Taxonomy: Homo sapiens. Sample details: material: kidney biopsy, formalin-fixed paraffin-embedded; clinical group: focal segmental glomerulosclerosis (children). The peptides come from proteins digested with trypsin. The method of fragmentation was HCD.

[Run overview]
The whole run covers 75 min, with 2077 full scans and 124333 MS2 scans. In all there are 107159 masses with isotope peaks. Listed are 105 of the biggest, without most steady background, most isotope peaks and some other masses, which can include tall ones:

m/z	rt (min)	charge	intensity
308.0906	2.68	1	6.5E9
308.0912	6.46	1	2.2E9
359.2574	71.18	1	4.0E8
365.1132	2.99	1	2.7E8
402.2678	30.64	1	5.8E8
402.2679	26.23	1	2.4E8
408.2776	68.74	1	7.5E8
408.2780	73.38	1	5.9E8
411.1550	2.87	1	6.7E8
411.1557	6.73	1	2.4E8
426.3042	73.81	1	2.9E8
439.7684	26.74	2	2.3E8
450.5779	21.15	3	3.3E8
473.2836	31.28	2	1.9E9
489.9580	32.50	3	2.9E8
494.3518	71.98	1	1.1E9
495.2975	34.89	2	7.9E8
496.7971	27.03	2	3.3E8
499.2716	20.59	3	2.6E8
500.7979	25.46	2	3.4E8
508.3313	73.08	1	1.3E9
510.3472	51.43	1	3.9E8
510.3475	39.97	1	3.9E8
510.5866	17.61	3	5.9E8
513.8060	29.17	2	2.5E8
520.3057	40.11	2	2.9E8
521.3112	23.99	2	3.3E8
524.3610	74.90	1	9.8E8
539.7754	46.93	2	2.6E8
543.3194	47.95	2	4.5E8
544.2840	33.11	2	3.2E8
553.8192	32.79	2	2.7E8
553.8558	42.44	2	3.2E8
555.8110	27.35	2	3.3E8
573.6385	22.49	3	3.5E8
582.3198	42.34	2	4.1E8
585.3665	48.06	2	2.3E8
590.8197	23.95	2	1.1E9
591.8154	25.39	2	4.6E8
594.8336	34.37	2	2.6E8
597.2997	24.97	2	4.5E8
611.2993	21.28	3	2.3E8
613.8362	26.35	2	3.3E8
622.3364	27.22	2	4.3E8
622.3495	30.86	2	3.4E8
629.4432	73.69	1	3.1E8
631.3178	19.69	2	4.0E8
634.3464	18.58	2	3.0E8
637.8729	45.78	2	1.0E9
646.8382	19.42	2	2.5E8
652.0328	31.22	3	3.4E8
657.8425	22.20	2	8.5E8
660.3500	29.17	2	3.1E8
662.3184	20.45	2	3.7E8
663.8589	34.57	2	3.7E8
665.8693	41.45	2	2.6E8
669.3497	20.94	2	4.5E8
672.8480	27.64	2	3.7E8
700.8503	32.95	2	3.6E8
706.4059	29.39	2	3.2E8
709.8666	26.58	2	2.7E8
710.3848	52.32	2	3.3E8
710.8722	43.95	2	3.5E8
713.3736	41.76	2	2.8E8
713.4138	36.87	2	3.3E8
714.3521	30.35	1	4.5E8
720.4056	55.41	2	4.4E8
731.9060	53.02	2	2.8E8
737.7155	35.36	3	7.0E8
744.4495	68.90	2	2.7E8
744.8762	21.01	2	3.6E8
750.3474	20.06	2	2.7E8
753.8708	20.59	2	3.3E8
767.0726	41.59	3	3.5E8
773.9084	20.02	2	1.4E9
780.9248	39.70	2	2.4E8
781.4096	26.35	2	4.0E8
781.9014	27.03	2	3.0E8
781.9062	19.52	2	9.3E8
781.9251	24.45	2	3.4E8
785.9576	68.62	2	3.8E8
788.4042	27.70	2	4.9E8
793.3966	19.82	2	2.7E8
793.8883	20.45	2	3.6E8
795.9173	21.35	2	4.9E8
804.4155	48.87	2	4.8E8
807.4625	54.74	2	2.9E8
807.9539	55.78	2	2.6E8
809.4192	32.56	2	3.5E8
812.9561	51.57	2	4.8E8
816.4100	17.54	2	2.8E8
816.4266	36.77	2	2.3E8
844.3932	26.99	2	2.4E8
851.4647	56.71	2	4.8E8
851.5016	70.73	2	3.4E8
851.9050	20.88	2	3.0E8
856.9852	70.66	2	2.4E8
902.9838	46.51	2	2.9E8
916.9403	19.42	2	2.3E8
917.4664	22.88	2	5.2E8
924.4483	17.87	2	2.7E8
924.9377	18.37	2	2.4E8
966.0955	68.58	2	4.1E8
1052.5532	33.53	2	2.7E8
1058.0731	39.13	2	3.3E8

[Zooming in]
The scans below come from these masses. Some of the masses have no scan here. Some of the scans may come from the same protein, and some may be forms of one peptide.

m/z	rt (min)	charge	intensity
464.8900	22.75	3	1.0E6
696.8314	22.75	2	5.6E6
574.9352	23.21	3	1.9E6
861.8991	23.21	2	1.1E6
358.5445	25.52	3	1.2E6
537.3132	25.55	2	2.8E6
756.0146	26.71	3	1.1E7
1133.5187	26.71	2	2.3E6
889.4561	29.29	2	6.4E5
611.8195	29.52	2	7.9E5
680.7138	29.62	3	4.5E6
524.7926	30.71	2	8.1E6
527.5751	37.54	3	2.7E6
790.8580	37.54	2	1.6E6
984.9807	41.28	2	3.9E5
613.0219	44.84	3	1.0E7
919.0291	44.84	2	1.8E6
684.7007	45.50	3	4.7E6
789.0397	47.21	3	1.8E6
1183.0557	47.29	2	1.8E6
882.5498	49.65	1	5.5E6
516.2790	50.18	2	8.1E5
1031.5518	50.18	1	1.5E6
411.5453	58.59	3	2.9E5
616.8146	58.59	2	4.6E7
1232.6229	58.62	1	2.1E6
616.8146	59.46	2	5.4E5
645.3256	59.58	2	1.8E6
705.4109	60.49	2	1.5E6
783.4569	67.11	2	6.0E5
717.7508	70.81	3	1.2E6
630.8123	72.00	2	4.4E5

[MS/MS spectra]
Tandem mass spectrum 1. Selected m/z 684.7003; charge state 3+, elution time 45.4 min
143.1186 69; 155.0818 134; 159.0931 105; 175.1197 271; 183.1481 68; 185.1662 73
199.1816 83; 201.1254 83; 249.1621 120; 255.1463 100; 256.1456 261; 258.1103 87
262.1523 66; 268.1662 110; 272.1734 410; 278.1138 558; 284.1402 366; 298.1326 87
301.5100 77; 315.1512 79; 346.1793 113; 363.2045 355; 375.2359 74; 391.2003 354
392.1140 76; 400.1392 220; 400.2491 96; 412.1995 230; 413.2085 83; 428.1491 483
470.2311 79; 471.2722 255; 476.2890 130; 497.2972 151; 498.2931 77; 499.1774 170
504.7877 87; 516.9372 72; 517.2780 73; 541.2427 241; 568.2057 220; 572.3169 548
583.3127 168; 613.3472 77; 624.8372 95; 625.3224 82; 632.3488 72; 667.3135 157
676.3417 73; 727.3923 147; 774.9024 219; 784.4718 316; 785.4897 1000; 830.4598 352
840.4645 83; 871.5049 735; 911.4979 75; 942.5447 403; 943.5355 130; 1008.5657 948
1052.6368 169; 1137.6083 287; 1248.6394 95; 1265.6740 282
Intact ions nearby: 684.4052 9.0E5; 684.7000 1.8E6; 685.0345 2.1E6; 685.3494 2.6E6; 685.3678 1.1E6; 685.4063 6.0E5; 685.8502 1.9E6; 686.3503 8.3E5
Explained peaks: {"y1 +R": 175.1197, "y2 +S": 262.1523, "y3 +L": 375.2359, "y5 +TH": 613.3472, "y6 +N": 727.3923, "y7 +L": 840.4645, "y8 +A": 911.4979, "y9 +P": 1008.5657, "y9^2": 504.7877, "y10 +E": 1137.6083, "y11 +Q": 1265.6740, "y13^2 +PW": 774.9024, "b3 +GGY": 278.1138, "b4 +I": 391.2003, "y11-NH3": 1248.6394, "a4": 363.2045, "PWQ internal": 412.1995, "PWQE internal": 541.2427, "immonium W": 159.0931}
Candidate: GGYILPWQEPALNTHLSR (high)
From: Maltase-glucoamylase (MGAM, O43451)

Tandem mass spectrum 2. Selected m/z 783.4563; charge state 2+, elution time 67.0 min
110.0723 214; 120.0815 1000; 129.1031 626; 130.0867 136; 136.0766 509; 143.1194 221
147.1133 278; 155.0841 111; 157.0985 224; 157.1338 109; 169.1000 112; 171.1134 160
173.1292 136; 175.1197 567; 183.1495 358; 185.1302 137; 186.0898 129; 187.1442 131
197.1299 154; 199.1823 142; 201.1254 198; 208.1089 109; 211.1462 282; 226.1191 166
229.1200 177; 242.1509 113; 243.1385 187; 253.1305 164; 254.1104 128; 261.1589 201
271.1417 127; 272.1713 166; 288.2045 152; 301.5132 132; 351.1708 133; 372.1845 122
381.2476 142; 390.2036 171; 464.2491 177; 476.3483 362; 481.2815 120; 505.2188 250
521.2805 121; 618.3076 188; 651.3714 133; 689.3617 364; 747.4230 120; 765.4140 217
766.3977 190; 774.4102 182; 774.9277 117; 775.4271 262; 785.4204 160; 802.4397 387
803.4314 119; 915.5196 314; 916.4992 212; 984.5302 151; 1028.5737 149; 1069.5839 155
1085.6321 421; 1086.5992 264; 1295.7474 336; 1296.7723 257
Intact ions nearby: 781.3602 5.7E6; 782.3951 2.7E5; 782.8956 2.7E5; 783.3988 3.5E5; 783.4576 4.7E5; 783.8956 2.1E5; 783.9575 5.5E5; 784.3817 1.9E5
Explained peaks: {"y1 +K": 147.1133, "y2 +N": 261.1589, "y3 +E": 390.2036, "y4 +D": 505.2188, "y5 +L": 618.3076, "y6 +A": 689.3617, "y7 +I": 802.4397, "y8 +I": 915.5196, "y10 +GL": 1085.6321, "y12 +PL": 1295.7474, "b1 +[+27.9949]-K": 157.0985, "b2 +N": 271.1417, "b4 +PL": 481.2815, "b6 +GL": 651.3714, "y1-NH3": 130.0867, "y3-H2O": 372.1845, "y7-NH3": 785.4204, "b2-H2O": 253.1305, "b2-NH3": 254.1104, "b3-NH3": 351.1708, "b4-NH3": 464.2491, "b5-NH3": 521.2805, "a1": 129.1031, "prec-NH3^2": 774.9277}
Candidate: [+27.9949]-KNPLGLIIALDENK (low); alternatively K[+27.9949]NPLGLIIALDENK (low)
From: Maltase-glucoamylase (MGAM, O43451)

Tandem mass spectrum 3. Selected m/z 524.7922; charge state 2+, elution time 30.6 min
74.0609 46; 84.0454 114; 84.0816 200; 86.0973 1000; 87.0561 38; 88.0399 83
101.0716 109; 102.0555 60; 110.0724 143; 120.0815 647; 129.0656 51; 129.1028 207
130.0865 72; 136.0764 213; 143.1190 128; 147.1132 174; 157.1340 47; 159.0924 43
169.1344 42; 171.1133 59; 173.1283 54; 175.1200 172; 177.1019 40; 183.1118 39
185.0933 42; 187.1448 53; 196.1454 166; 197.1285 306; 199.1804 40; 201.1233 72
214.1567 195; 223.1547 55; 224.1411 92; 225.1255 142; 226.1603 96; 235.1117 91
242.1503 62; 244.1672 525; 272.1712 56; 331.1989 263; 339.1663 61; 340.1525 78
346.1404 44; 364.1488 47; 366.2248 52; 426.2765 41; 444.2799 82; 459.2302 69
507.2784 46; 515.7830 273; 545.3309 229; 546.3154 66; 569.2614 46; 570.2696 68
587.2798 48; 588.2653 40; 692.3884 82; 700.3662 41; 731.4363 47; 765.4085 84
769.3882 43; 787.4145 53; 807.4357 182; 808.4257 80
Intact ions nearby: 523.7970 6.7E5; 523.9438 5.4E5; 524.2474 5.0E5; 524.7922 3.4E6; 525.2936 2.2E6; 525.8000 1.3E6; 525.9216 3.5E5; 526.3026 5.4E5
Explained peaks: {"y1 +K": 147.1132, "y2 +P": 244.1672, "y3 +S": 331.1989, "y4 +L": 444.2799, "y5 +T": 545.3309, "y6 +F": 692.3884, "y7 +D": 807.4357, "b2 +QL": 242.1503, "y1-H2O": 129.1028, "y1-NH3": 130.0865, "y4-H2O": 426.2765, "b2-H2O": 224.1411, "b2-NH3": 225.1255, "b3-H2O": 339.1663, "b3-NH3": 340.1525, "b5-H2O": 587.2798, "b5-NH3": 588.2653, "b6-H2O": 700.3662, "a1": 101.0716, "a2": 214.1567, "prec-H2O^2": 515.7830, "LS-CO internal": 173.1283, "LS-H2O internal": 183.1118, "SP internal": 185.0933, "LS internal": 201.1233, "DFT-H2O internal": 346.1404, "DFT internal": 364.1488, "immonium T": 74.0609, "immonium Q-NH3": 84.0454, "immonium K-NH3": 84.0816, "immonium L/I": 86.0973, "immonium D": 88.0399, "immonium F": 120.0815}
Candidate: QLDFTLSPK (high)
From: Maltase-glucoamylase (MGAM, O43451)

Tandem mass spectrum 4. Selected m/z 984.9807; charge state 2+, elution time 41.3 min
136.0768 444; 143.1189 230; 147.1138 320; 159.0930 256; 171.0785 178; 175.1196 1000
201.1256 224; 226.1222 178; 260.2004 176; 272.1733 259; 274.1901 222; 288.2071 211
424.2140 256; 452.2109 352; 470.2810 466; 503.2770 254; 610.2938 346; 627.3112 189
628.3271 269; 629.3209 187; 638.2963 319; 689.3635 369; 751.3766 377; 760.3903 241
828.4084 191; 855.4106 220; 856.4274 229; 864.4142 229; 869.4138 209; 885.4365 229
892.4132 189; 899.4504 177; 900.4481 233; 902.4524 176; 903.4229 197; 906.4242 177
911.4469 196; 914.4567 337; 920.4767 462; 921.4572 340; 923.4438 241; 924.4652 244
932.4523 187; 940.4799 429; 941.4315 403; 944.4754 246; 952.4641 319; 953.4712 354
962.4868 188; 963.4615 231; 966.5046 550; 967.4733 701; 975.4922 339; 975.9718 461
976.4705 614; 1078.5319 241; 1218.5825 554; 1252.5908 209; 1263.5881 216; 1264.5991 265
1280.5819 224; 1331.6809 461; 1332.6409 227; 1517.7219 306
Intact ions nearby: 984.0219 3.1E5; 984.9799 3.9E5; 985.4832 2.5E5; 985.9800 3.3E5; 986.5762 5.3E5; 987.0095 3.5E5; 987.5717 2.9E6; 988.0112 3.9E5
Explained peaks: {"y1 +K": 147.1138, "y2 +L": 260.2004, "y4 +DQ": 503.2770, "y5 +W": 689.3635, "y6 +A": 760.3903, "y11": 1218.5825, "y12 +L": 1331.6809, "y13 +W": 1517.7219, "y15^2 +GH": 856.4274, "b4": 452.2109, "b5 +W": 638.2963, "b6 +L": 751.3766, "b12": 1280.5819, "y8-H2O": 914.4567, "b16-NH3^2": 903.4229, "a4": 424.2140, "a5": 610.2938, "a12": 1252.5908, "prec-H2O^2": 975.9718, "prec-NH3^2": 976.4705, "immonium W": 159.0930}
Candidate: WAGHWLGDNTAAWDQLK (high)
From: Maltase-glucoamylase (MGAM, O43451)

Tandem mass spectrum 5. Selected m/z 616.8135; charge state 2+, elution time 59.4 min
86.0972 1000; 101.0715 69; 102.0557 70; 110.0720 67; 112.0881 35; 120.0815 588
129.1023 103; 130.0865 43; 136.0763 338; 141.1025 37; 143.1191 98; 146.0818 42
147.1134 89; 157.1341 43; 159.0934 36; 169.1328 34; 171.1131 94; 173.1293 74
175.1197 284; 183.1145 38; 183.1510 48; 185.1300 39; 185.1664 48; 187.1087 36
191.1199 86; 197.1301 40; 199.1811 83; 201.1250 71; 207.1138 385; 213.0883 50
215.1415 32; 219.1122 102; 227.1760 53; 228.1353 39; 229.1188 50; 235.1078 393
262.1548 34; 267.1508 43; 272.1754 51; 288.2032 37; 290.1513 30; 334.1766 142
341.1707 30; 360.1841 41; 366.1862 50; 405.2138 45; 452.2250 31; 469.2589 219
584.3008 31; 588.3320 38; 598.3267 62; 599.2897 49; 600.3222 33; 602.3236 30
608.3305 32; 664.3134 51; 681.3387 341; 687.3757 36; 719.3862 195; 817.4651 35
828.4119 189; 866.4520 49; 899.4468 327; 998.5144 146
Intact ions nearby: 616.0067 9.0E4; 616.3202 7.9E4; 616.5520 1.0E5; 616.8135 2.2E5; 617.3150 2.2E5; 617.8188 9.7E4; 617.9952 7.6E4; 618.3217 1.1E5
Explained peaks: {"y1 +R": 175.1197, "y3 +FF": 469.2589, "y5 +PD": 681.3387, "y5^2": 341.1707, "y6 +F": 828.4119, "y7 +A": 899.4468, "y8 +V": 998.5144, "b2 +AY": 235.1078, "b3 +V": 334.1766, "b4 +A": 405.2138, "y3-NH3": 452.2250, "y5-NH3": 664.3134, "a2": 207.1138, "VA-CO internal": 143.1191, "VA internal": 171.1131, "AF-CO internal": 191.1199, "PD internal": 213.0883, "AF internal": 219.1122, "immonium R-NH3": 112.0881, "immonium F": 120.0815, "immonium Y": 136.0763}
Candidate: AYVAFPDFFR (high)
From: Maltase-glucoamylase (MGAM, O43451) (or a close relative)

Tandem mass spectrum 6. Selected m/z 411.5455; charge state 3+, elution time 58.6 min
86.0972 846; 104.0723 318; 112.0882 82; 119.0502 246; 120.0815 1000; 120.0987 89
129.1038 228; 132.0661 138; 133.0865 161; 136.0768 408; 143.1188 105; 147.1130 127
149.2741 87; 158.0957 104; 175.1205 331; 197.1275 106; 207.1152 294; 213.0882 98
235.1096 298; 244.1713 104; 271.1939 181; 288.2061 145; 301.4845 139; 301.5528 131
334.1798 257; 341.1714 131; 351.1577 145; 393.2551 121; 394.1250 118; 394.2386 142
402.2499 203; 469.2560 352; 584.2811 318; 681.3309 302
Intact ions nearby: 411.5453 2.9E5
Same neutral mass as scan 5, at another charge. The peaks in common include that scan's b2, b3, y1, y3, y5 and y5^2.
Explained peaks: {"y1 +R": 175.1205, "y3 +FF": 469.2560, "y4 +D": 584.2811, "y5 +P": 681.3309, "y5^2": 341.1714, "b2 +AY": 235.1096, "b3 +V": 334.1798, "a2": 207.1152, "PD internal": 213.0882, "immonium R-NH3": 112.0882, "immonium F": 120.0815, "immonium Y": 136.0768}
Candidate: AYVAFPDFFR (high)
From: Maltase-glucoamylase (MGAM, O43451) (or a close relative)

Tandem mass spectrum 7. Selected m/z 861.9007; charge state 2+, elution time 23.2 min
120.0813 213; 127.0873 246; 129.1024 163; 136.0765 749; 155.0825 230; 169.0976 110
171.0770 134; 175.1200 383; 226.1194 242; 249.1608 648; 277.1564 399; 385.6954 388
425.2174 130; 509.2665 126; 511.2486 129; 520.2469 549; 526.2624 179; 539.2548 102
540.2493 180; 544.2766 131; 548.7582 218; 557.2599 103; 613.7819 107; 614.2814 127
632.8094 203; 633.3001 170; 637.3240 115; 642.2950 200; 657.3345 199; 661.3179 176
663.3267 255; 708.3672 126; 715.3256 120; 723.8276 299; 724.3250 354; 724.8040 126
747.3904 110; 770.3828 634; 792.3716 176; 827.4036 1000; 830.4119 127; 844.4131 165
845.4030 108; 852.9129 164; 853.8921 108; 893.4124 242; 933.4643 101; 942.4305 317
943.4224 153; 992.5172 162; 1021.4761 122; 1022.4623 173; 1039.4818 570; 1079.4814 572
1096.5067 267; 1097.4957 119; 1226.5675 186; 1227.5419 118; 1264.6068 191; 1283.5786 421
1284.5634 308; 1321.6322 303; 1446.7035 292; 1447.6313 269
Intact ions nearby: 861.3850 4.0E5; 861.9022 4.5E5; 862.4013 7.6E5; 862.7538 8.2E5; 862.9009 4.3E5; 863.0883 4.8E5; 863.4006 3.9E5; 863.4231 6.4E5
Explained peaks: {"y1 +R": 175.1200, "y3 +SY": 425.2174, "y4 +T": 526.2624, "y5 +H": 663.3267, "y6 +E": 792.3716, "y7 +T": 893.4124, "y8 +E": 1022.4623, "y9 +G": 1079.4814, "y9^2": 540.2493, "y10 +F": 1226.5675, "y10^2": 613.7819, "y11 +G": 1283.5786, "y11^2": 642.2950, "y12^2 +Y": 723.8276, "b2 +YL": 277.1564, "a2": 249.1608, "immonium F": 120.0813, "immonium Y": 136.0765, "y10^2 isotope": 614.2814, "y12^2 isotope": 724.3250}
Candidate: YLYGFGETEHTSYR (high)
From: Maltase-glucoamylase (MGAM, O43451)

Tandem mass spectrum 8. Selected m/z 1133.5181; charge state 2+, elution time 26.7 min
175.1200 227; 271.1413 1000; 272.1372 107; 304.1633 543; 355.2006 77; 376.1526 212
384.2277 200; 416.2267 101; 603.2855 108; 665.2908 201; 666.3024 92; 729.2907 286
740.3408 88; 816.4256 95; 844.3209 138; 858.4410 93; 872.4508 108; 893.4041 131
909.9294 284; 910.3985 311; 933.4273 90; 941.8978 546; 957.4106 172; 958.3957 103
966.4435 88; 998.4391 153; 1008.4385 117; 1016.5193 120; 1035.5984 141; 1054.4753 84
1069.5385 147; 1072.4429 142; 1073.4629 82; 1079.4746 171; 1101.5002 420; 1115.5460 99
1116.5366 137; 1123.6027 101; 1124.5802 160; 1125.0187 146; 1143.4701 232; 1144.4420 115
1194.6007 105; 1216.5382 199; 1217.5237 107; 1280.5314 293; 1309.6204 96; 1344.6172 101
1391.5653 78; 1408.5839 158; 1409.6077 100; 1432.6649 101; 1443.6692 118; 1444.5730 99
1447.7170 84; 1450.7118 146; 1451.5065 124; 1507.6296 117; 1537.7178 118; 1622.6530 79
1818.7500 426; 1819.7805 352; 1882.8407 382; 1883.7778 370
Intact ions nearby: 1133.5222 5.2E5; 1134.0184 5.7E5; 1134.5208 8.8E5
Explained peaks: {"y1 +R": 175.1200, "y2 +E": 304.1633, "y5 +YM[+15.9949]D": 729.2907, "y6 +D": 844.3209, "y7 +I": 957.4106, "y8 +D": 1072.4429, "y9 +A": 1143.4701, "y10 +H": 1280.5314, "y11 +Q": 1408.5839, "y12 +V": 1507.6296, "y15^2 +PYD": 941.8978, "y16^2 +L": 998.4391, "b3 +AAQ": 271.1413, "b4 +L": 384.2277, "b8": 858.4410, "b11 +QHA": 1194.6007, "b12 +D": 1309.6204, "b14 +ID": 1537.7178, "y5-CH4SO": 665.2908, "y7-CH4SO": 893.4041, "y8-CH4SO": 1008.4385, "y9-CH4SO": 1079.4746, "y10-CH4SO": 1216.5382, "y11-NH3": 1391.5653, "y16-CH4SO^2": 966.4435, "prec-NH3^2": 1125.0187, "PYD internal": 376.1526, "PYDVQH internal": 740.3408}
Candidate: AAQLPYDVQHADIDYM[+15.9949]DER (high)
From: Maltase-glucoamylase (MGAM, O43451)

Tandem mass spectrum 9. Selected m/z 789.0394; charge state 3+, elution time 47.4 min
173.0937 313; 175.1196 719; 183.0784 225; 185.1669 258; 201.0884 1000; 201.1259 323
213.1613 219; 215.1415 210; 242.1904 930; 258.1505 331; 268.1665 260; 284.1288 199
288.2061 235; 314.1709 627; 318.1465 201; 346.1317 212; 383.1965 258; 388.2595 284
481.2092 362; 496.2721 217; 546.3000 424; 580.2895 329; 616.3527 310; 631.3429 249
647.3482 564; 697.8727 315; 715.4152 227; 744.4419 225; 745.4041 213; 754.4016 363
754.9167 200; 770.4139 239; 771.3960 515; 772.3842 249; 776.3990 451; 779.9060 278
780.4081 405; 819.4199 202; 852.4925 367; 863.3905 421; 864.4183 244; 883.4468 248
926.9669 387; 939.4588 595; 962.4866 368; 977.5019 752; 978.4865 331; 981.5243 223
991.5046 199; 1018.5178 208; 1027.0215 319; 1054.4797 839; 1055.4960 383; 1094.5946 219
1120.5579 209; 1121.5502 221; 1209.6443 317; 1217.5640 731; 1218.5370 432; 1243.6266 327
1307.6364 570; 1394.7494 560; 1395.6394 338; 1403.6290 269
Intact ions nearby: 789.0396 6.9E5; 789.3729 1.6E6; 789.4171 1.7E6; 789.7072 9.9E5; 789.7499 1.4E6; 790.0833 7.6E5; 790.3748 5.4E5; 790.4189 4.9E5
Explained peaks: {"y1 +R": 175.1196, "y5": 546.3000, "y6 +T": 647.3482, "y7 +E": 776.3990, "y8 +Y": 939.4588, "y9 +D": 1054.4797, "y10 +Y": 1217.5640, "y11 +W": 1403.6290, "b3 +VM[+15.9949]A": 318.1465, "b4 +Y": 481.2092, "b5 +V": 580.2895, "b8 +PDA": 863.3905, "VPDA internal": 383.1965}
Candidate: VM[+15.9949]AYVPDAVWYDYETGSQVR (high)
From: Maltase-glucoamylase (MGAM, O43451)

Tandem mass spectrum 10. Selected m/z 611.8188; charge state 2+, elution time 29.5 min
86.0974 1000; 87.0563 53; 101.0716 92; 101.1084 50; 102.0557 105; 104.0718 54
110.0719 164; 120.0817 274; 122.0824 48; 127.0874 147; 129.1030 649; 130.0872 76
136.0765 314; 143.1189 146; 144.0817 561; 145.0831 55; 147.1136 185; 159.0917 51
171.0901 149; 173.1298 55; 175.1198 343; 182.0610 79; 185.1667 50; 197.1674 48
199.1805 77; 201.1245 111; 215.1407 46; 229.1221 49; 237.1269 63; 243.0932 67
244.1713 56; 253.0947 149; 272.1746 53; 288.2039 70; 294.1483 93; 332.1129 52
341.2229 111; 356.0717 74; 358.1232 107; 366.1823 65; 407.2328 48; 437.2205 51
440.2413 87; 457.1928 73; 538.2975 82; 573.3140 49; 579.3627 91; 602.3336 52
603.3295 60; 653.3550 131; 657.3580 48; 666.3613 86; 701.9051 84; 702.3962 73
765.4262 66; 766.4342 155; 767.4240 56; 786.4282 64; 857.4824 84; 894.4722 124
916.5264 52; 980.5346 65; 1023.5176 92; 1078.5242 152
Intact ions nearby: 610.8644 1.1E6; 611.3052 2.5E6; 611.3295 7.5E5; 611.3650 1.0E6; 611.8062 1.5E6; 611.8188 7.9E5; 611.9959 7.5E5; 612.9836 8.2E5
Explained peaks: {"y1 +R": 175.1198, "y4 +AGH": 440.2413, "y6 +NV": 653.3550, "y7 +I": 766.4342, "y9 +DV": 980.5346, "b2 +[+27.9949]-VD": 243.0932, "b3 +D": 358.1232, "b4 +V": 457.1928, "y10-NH3": 1078.5242, "immonium L/I": 86.0974, "immonium N": 87.0563, "immonium H": 110.0719}
Candidate: [+27.9949]-VDDVINVAGHR (fairly high)
From: Acyl-CoA synthetase short-chain family member 3, mitochondrial (ACSS3, Q9H6R3)

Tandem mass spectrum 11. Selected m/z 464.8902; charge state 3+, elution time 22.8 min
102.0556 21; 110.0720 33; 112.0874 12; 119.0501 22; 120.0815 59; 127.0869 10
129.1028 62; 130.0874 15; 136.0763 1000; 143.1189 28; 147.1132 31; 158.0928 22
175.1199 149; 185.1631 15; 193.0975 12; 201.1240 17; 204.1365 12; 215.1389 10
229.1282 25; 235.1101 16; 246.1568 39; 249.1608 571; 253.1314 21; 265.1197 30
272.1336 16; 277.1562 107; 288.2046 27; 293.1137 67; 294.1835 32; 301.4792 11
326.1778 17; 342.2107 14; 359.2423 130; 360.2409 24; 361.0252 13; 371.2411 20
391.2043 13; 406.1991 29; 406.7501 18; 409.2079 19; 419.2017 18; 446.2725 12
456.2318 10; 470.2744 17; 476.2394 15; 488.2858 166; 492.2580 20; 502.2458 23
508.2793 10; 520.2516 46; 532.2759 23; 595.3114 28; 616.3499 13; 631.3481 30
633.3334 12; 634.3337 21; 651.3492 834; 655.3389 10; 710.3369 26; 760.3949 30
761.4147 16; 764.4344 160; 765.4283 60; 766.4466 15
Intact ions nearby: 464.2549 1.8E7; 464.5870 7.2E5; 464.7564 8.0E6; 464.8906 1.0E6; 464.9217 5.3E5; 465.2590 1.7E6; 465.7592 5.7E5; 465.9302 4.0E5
Explained peaks: {"y1 +K": 147.1132, "y2 +F": 294.1835, "y3 +D": 409.2079, "y4 +V": 508.2793, "y5 +S": 595.3114, "y6 +D": 710.3369, "b2 +RD": 272.1336, "b3 +F": 419.2017, "b4 +T": 520.2516, "y1-H2O": 129.1028, "y1-NH3": 130.0874, "y2-NH3": 277.1562, "b4-H2O": 502.2458, "a3": 391.2043, "a4": 492.2580, "immonium R-NH3": 112.0874, "immonium F": 120.0815, "immonium Y": 136.0763}
Candidate: RDFTYDSVDFK (high)
From: Maltase-glucoamylase (MGAM, O43451)
Likely also present: YLYEIAR/2 at m/z 464.26, with y1 175.1199, y2 246.1568, y3 359.2423, y4 488.2858, y5 651.3492, y6 764.4344

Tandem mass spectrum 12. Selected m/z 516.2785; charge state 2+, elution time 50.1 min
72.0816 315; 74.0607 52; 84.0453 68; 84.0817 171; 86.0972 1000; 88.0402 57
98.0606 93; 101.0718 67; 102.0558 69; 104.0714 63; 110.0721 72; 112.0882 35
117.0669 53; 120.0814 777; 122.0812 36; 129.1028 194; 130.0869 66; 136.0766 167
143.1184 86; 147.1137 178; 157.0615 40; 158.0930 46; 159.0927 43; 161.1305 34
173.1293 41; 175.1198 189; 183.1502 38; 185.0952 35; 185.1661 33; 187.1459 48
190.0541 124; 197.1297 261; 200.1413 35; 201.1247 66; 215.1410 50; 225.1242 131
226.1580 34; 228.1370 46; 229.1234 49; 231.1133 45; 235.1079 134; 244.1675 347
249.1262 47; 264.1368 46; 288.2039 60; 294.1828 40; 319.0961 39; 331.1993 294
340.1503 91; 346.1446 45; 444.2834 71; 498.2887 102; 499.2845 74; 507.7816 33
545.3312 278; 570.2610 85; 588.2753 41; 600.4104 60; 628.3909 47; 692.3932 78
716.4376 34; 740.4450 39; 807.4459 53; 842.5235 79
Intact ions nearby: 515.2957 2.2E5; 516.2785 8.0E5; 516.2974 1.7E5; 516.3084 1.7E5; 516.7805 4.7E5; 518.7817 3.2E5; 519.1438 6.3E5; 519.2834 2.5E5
Against scan 3, this peptide measures about 17.03 Da lighter. Shared peaks include scan 3's y1, y2, y3, y4, y5 and y6. Shifted by that mass: scan 3's b2 to 225.1242.
Explained peaks: {"y1 +K": 147.1137, "y2 +P": 244.1675, "y3 +S": 331.1993, "y4 +L": 444.2834, "y5 +T": 545.3312, "y6 +F": 692.3932, "b2 +[-17.0265]-QL": 225.1242, "b3 +D": 340.1503, "b5 +FT": 588.2753, "y1-H2O": 129.1028, "y1-NH3": 130.0869, "y2-H2O": 226.1580, "b5-H2O": 570.2610, "a1": 84.0453, "a2": 197.1297, "LS-CO internal": 173.1293, "TL-CO internal": 187.1459, "LS internal": 201.1247, "TL internal": 215.1410, "FT-H2O internal": 231.1133, "FT internal": 249.1262, "immonium T": 74.0607, "immonium K-NH3": 84.0817, "immonium L/I": 86.0972, "immonium D": 88.0402, "immonium Q": 101.0718, "immonium F": 120.0814}
Candidate: [-17.0265]-QLDFTLSPK (high)
From: Maltase-glucoamylase (MGAM, O43451)

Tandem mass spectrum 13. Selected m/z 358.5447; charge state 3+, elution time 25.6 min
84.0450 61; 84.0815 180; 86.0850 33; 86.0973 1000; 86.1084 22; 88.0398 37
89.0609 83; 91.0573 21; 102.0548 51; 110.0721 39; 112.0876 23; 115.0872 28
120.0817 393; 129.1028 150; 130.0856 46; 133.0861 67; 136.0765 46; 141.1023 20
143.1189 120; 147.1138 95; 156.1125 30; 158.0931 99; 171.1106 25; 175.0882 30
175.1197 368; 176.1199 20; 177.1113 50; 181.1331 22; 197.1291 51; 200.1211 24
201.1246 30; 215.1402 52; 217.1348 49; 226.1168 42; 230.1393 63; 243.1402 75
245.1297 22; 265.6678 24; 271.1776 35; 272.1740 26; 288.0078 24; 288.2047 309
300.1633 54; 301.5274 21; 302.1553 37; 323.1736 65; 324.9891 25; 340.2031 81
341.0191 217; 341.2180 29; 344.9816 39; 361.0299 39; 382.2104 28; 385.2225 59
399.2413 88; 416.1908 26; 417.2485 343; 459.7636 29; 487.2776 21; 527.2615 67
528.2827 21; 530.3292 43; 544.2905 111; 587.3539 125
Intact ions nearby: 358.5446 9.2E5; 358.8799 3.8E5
Explained peaks: {"y1 +R": 175.1197, "y2 +I": 288.2047, "y3 +E": 417.2485, "y4 +I": 530.3292, "y4^2": 265.6678, "y5 +G": 587.3539, "b3 +KNP": 340.2031, "b5 +FG": 544.2905, "y1-NH3": 158.0931, "y2-NH3": 271.1776, "y3-H2O": 399.2413, "y3-H2O^2": 200.1211, "b2-NH3": 226.1168, "b3-NH3": 323.1736, "b5-NH3": 527.2615, "PF-CO internal": 217.1348, "PF internal": 245.1297, "immonium E-H2O": 84.0450, "immonium K-NH3": 84.0815, "immonium L/I": 86.0973, "immonium E": 102.0548, "immonium R-NH3": 112.0876, "immonium F": 120.0817}
Candidate: KNPFGIEIR (high)
From: Maltase-glucoamylase (MGAM, O43451)

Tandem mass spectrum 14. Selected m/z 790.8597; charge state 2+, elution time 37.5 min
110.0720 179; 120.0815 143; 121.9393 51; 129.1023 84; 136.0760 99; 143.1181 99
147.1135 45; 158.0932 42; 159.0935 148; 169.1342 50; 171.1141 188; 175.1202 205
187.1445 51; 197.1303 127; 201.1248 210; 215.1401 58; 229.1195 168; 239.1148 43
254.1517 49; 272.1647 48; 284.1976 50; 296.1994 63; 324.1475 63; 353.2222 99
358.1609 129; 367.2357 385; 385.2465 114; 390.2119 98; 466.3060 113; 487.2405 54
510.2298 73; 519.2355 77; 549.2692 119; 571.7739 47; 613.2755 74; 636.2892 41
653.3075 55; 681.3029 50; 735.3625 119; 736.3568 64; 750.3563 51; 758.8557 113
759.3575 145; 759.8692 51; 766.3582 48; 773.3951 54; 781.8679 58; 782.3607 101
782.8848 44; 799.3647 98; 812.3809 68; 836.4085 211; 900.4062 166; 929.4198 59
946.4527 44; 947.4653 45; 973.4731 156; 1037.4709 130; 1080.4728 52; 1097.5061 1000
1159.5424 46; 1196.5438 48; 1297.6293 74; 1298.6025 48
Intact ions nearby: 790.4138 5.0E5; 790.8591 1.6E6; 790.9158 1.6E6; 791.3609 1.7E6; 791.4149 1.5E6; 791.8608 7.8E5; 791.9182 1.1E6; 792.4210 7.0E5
Explained peaks: {"y1 +R": 175.1202, "y5": 613.2755, "y6 +W": 799.3647, "y7 +T": 900.4062, "y8 +H": 1037.4709, "y8^2": 519.2355, "b2 +DL": 229.1195, "b3 +E": 358.1609, "b5 +WH": 681.3029, "b6 +T": 782.3607, "y1-NH3": 158.0932, "y6-CH4SO": 735.3625, "y7-CH4SO": 836.4085, "y8-CH4SO": 973.4731, "y8-CH4SO^2": 487.2405, "y8-H2O^2": 510.2298, "y9-CH4SO": 1159.5424, "a2": 201.1248, "a5": 653.3075, "prec-CH4SO^2": 758.8557, "immonium H": 110.0720, "immonium F": 120.0815, "immonium W": 159.0935, "prec-CH4SO^2 isotope": 759.3575}
Candidate: DLEWHTWGM[+15.9949]FSR (high)
From: Maltase-glucoamylase (MGAM, O43451)

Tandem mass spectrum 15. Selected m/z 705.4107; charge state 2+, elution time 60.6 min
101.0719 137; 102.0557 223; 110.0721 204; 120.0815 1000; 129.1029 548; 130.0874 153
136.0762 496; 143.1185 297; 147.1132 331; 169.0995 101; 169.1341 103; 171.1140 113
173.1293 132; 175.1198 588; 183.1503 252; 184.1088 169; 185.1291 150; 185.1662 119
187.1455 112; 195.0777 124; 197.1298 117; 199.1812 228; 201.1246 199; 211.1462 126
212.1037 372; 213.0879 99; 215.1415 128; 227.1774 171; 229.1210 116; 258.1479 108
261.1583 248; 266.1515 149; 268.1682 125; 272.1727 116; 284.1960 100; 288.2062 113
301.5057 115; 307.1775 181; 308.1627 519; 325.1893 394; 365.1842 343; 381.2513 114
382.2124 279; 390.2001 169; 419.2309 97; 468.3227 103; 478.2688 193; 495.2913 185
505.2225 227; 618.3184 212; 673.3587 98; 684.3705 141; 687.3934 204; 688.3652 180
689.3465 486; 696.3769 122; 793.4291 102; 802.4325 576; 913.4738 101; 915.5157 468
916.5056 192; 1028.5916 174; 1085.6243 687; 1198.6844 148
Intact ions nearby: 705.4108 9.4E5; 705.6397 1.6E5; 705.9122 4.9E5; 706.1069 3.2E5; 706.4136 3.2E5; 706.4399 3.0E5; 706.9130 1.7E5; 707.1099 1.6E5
Explained peaks: {"y1 +K": 147.1132, "y2 +N": 261.1583, "y3 +E": 390.2001, "y4 +D": 505.2225, "y5 +L": 618.3184, "y6 +A": 689.3465, "y7 +I": 802.4325, "y8 +I": 915.5157, "y9 +L": 1028.5916, "y10 +G": 1085.6243, "y11 +L": 1198.6844, "b2 +NP": 212.1037, "b3 +L": 325.1893, "b4 +G": 382.2124, "b5 +L": 495.2913, "y1-H2O": 129.1029, "y1-NH3": 130.0874, "b2-NH3": 195.0777, "b3-H2O": 307.1775, "b3-NH3": 308.1627, "b4-NH3": 365.1842, "b5-NH3": 478.2688, "a2": 184.1088, "LG-CO internal": 143.1185, "LG internal": 171.1140, "PL-CO internal": 183.1503, "IA internal": 185.1291, "LI-CO internal": 199.1812, "LD-CO internal": 201.1246, "PL internal": 211.1462, "LI internal": 227.1774, "LD internal": 229.1210, "PLG internal": 268.1682, "LGL internal": 284.1960, "PLGL internal": 381.2513, "immonium E": 102.0557}
Candidate: NPLGLIIALDENK (high)
From: Maltase-glucoamylase (MGAM, O43451)

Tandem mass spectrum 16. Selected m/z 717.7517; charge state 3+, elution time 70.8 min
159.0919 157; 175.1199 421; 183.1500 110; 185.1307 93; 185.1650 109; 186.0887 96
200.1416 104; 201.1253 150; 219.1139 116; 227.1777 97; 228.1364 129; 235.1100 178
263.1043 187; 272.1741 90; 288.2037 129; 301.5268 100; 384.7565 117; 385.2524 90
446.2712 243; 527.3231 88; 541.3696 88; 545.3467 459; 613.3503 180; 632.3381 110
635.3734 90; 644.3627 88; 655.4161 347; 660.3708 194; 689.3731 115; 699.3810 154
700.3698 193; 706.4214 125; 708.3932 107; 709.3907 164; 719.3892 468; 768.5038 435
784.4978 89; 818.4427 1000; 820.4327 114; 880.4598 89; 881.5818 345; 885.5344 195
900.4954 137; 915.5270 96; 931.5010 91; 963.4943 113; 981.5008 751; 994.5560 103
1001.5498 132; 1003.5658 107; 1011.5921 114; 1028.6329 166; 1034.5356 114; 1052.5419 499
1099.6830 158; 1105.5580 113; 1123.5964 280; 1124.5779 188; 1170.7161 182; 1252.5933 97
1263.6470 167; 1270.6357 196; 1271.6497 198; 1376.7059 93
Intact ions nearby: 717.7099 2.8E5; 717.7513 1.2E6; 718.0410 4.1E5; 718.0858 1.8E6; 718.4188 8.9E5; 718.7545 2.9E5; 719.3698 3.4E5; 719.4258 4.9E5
Explained peaks: {"y1 +R": 175.1199, "y2 +L": 288.2037, "y4 +SA": 446.2712, "y5 +V": 545.3467, "y6 +D": 660.3708, "y8 +TG": 818.4427, "y9 +Y": 981.5008, "y10 +A": 1052.5419, "y11 +A": 1123.5964, "y12 +F": 1270.6357, "b5": 541.3696, "b6 +N": 655.4161, "b7 +L": 768.5038, "b7^2": 384.7565, "b8 +L": 881.5818, "b9 +F": 1028.6329, "b10 +A": 1099.6830, "b11 +A": 1170.7161, "y5-H2O": 527.3231, "y7-H2O": 699.3810, "y7-NH3": 700.3698, "y9-H2O": 963.4943, "y10-H2O": 1034.5356, "y11-H2O": 1105.5580, "AL internal": 185.1307, "IN-CO internal": 200.1416, "FA internal": 219.1139, "LL internal": 227.1777, "IN internal": 228.1364, "AY internal": 235.1100, "y12 isotope": 1271.6497}
Candidate: VK[+14.0157]SVINLLFAAYTGDVSALR (fairly high)
From: Glutaminase kidney isoform, mitochondrial (GLS, O94925)

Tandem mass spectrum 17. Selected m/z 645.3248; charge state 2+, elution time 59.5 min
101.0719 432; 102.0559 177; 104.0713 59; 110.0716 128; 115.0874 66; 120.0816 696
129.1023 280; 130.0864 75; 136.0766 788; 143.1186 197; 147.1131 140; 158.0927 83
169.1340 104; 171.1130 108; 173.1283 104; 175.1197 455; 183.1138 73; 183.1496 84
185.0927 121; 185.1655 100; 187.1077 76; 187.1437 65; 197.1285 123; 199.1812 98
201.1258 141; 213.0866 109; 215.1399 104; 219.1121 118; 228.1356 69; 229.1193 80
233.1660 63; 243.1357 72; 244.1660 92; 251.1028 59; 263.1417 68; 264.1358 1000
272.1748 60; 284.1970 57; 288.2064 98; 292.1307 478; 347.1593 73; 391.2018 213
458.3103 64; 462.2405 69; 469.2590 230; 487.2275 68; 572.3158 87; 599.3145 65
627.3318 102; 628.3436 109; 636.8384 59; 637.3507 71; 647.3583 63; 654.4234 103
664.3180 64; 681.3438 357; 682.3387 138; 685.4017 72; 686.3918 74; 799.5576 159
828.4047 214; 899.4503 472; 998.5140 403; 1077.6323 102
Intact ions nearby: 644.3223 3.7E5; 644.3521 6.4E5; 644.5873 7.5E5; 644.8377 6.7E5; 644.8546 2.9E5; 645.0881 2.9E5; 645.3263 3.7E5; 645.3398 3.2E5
Against scan 6, this peptide measures about 57.02 Da heavier. The peaks in common include that scan's y1, y3 and y5. Moved by the same mass: scan 6's b2 to 292.1307, b3 to 391.2018.
Explained peaks: {"y1 +R": 175.1197, "y3 +FF": 469.2590, "y5 +PD": 681.3438, "y6 +F": 828.4047, "y7 +A": 899.4503, "y8 +V": 998.5140, "b2 +[+57.0215]-AY": 292.1307, "b3 +V": 391.2018, "b4 +A": 462.2405, "y1-NH3": 158.0927, "y5-NH3": 664.3180, "a1": 101.0719, "a2": 264.1358, "VA-CO internal": 143.1186, "VA internal": 171.1130, "PD-CO internal": 185.0927, "PD internal": 213.0866, "AF internal": 219.1121, "YV internal": 263.1417, "immonium F": 120.0816, "immonium Y": 136.0766}
Candidate: [+57.0215]-AYVAFPDFFR (medium)
From: Maltase-glucoamylase (MGAM, O43451) (or a close relative), if the peptide is right

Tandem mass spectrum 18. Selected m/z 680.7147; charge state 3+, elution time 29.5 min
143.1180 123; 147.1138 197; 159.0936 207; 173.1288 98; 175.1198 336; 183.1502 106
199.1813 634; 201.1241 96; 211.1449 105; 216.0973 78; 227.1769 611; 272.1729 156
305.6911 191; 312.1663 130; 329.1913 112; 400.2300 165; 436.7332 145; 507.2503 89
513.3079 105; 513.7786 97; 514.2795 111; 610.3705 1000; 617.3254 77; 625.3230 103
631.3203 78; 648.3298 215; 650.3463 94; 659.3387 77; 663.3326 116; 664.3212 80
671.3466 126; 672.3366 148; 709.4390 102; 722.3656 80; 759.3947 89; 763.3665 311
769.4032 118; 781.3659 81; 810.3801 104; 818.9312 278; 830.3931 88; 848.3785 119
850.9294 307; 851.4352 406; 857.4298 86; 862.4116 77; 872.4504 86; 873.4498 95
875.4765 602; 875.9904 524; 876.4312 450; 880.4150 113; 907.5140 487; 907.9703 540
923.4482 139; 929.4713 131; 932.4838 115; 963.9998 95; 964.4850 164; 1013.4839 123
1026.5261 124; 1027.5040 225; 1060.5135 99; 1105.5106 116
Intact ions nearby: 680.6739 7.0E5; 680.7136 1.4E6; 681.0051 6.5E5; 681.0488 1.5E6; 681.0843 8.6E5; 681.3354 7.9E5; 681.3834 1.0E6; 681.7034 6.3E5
Explained peaks: {"y1 +R": 175.1198, "y3 +PG": 329.1913, "y4 +A": 400.2300, "y5 +L": 513.3079, "y6 +P": 610.3705, "y6^2": 305.6911, "y7 +V": 709.4390, "y14^2": 769.4032, "y15^2 +Y": 850.9294, "y17^2 +LI": 963.9998, "b2 +IL": 227.1769, "y3-NH3": 312.1663, "y12-H2O^2": 625.3230, "y15-CH4SO^2": 818.9312, "a2": 199.1813, "y15^2 isotope": 851.4352}
Candidate: ILIYNRPNM[+15.9949]EAVPLAPGR (high)
From: Acyl-CoA synthetase short-chain family member 3, mitochondrial (ACSS3, Q9H6R3)

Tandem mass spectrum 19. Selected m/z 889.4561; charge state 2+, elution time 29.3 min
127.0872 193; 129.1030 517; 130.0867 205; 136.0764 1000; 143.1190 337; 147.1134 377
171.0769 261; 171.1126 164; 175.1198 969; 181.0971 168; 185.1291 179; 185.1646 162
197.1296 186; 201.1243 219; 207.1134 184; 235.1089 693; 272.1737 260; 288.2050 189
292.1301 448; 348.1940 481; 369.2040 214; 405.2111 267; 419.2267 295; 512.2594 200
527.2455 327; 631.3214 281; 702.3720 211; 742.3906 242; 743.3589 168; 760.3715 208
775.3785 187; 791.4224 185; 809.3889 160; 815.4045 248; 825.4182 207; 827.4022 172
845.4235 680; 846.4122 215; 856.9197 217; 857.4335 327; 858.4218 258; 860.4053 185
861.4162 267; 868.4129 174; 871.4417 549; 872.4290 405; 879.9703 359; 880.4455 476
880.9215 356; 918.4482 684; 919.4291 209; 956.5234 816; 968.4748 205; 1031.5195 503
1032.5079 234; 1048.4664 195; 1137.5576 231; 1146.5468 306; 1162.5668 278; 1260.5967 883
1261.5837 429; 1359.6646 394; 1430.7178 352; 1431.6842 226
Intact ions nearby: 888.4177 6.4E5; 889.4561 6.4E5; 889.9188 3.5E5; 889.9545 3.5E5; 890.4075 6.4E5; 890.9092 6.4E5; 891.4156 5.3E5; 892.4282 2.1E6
Explained peaks: {"y1 +R": 175.1198, "y2 +H[+57.0215]": 369.2040, "y4 +YV": 631.3214, "y5 +E": 760.3715, "y6 +T": 861.4162, "y7 +G": 918.4482, "y8 +L": 1031.5195, "y9 +D": 1146.5468, "y10 +N": 1260.5967, "y11 +V": 1359.6646, "y12 +A": 1430.7178, "b2 +YA": 235.1089, "b3 +I": 348.1940, "b4 +A": 419.2267, "y5-NH3": 743.3589, "a2": 207.1134, "prec-H2O^2": 880.4455, "prec-NH3^2": 880.9215, "AV-CO internal": 143.1190, "AV internal": 171.1126, "AI internal": 185.1291, "immonium Y": 136.0764}
Candidate: YAIAVNDLGTEYVH[+57.0215]R (fairly high)
From: Glutaminase kidney isoform, mitochondrial (GLS, O94925)

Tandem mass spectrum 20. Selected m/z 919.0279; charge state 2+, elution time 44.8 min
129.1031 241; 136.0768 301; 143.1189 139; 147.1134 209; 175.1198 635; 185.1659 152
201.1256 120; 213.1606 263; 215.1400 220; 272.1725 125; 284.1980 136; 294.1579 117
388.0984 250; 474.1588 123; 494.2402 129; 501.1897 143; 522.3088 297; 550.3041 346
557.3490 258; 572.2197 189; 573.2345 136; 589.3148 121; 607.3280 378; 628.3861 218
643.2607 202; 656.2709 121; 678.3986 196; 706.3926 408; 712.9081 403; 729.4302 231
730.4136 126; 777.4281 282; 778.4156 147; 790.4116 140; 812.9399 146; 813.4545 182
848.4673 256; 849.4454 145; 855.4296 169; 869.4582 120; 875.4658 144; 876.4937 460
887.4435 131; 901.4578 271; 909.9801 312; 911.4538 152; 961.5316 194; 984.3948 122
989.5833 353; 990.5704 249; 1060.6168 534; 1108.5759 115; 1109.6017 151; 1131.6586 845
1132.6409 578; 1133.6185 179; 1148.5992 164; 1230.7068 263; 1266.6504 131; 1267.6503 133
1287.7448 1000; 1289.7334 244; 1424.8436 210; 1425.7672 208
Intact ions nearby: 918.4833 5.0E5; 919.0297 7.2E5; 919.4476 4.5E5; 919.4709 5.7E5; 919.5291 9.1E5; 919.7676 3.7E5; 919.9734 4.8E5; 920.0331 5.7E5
Explained peaks: {"y1 +R": 175.1198, "y5": 557.3490, "y6 +A": 628.3861, "y7 +T": 729.4302, "y8 +F": 876.4937, "y9 +L": 989.5833, "y10 +A": 1060.6168, "y11 +A": 1131.6586, "y13 +GV": 1287.7448, "y14^2 +H": 712.9081, "y16^2 +AE": 812.9399, "b2 +VL": 213.1606, "b3 +A": 284.1980, "b5 +EH": 550.3041, "b6 +G": 607.3280, "b7 +V": 706.3926, "b8 +A": 777.4281, "b9 +A": 848.4673, "y10-NH3^2": 522.3088, "b6-H2O": 589.3148, "a2": 185.1659, "a7": 678.3986, "HGV internal": 294.1579}
Candidate: VLAEHGVAALFTAPTAIR (high)
From: Acyl-CoA synthetase short-chain family member 3, mitochondrial (ACSS3, Q9H6R3)

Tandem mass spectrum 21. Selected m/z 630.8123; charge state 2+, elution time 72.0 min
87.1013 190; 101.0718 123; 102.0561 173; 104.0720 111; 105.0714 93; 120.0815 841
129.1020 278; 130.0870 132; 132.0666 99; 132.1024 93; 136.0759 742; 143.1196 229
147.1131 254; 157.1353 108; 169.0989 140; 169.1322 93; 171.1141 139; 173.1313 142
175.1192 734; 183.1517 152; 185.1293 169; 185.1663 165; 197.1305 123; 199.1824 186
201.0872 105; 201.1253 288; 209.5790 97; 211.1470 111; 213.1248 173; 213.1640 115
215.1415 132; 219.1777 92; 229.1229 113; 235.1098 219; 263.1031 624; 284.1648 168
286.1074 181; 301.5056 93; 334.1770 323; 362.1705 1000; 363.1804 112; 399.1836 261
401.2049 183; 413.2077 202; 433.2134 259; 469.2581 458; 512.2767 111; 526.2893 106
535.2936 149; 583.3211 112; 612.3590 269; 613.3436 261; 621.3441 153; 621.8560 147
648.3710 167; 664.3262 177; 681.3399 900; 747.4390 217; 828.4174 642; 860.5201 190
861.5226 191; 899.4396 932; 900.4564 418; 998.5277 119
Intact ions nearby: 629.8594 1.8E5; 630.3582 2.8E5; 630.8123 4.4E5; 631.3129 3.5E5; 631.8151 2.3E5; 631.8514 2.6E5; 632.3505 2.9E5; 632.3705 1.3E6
Relative to scan 6, the neutral mass is about 28.00 Da heavier. The peaks in common include scan 6's y1, y3 and y5. Moved by the same mass: scan 6's b2 to 263.1031, b3 to 362.1705.
Explained peaks: {"y1 +R": 175.1192, "y3 +FF": 469.2581, "y5 +PD": 681.3399, "y6 +F": 828.4174, "y7 +A": 899.4396, "y8 +V": 998.5277, "b2 +[+27.9949]-AY": 263.1031, "b3 +V": 362.1705, "b4 +A": 433.2134, "a2": 235.1098, "a3": 334.1770, "VA-CO internal": 143.1196, "VA internal": 171.1141, "immonium F": 120.0815, "immonium Y": 136.0759}
Candidate: [+27.9949]-AYVAFPDFFR (fairly high)
From: Maltase-glucoamylase (MGAM, O43451) (or a close relative)

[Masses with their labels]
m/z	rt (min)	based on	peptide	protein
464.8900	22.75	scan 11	RDFTYDSVDFK	MGAM
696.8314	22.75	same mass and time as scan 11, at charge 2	RDFTYDSVDFK	MGAM
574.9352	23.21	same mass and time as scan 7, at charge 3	YLYGFGETEHTSYR	MGAM
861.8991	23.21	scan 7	YLYGFGETEHTSYR	MGAM
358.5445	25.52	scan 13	KNPFGIEIR	MGAM
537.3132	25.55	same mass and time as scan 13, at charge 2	KNPFGIEIR	MGAM
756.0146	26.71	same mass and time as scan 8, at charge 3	AAQLPYDVQHADIDYM[+15.9949]DER	MGAM
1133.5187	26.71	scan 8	AAQLPYDVQHADIDYM[+15.9949]DER	MGAM
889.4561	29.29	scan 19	YAIAVNDLGTEYVH[+57.0215]R	GLS
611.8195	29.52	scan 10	[+27.9949]-VDDVINVAGHR	ACSS3
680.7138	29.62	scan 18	ILIYNRPNM[+15.9949]EAVPLAPGR	ACSS3
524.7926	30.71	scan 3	QLDFTLSPK	MGAM
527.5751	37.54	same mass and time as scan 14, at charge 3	DLEWHTWGM[+15.9949]FSR	MGAM
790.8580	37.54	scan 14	DLEWHTWGM[+15.9949]FSR	MGAM
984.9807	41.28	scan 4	WAGHWLGDNTAAWDQLK	MGAM
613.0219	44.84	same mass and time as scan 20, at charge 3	VLAEHGVAALFTAPTAIR	ACSS3
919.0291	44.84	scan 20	VLAEHGVAALFTAPTAIR	ACSS3
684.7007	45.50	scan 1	GGYILPWQEPALNTHLSR	MGAM
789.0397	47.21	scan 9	VM[+15.9949]AYVPDAVWYDYETGSQVR	MGAM
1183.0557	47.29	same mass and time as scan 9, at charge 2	VM[+15.9949]AYVPDAVWYDYETGSQVR	MGAM
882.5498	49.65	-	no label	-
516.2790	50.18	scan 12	[-17.0265]-QLDFTLSPK	MGAM
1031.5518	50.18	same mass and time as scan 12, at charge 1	[-17.0265]-QLDFTLSPK	MGAM
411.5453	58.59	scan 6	AYVAFPDFFR	MGAM (or a close relative)
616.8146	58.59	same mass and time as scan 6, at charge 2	AYVAFPDFFR	MGAM (or a close relative)
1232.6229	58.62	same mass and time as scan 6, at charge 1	AYVAFPDFFR	MGAM (or a close relative)
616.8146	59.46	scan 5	AYVAFPDFFR	MGAM (or a close relative)
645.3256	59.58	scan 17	[+57.0215]-AYVAFPDFFR (uncertain)	MGAM (or a close relative), if the peptide is right
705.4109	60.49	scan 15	NPLGLIIALDENK	MGAM
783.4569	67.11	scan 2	[+27.9949]-KNPLGLIIALDENK (site uncertain)	MGAM
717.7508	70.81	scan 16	VK[+14.0157]SVINLLFAAYTGDVSALR	GLS
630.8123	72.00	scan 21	[+27.9949]-AYVAFPDFFR	MGAM (or a close relative)

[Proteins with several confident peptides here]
- Scans 1, 2, 3, 4, 5, 6, 7, 8, 9, 11, 12, 13, 14, 15 and 21: 12 peptides of Maltase-glucoamylase (MGAM, O43451). These scans cover residues 402-431, 777-796, 835-848, 1089-1097, 1145-1156, 1286-1294, 1378-1387, 1519-1535, 1713-1730 and 2026-2039 of its 2753 residues. 1 of the peptides could also come from a close relative. Scan 17 may belong here too.
- Scans 10, 18 and 20: 3 peptides of Acyl-CoA synthetase short-chain family member 3, mitochondrial (ACSS3, Q9H6R3). These scans cover residues 252-269, 381-398 and 555-565 of its 686 residues.
- Scans 16 and 19: 2 peptides of Glutaminase kidney isoform, mitochondrial (GLS, O94925). These scans cover residues 293-307 and 551-570 of its 669 residues.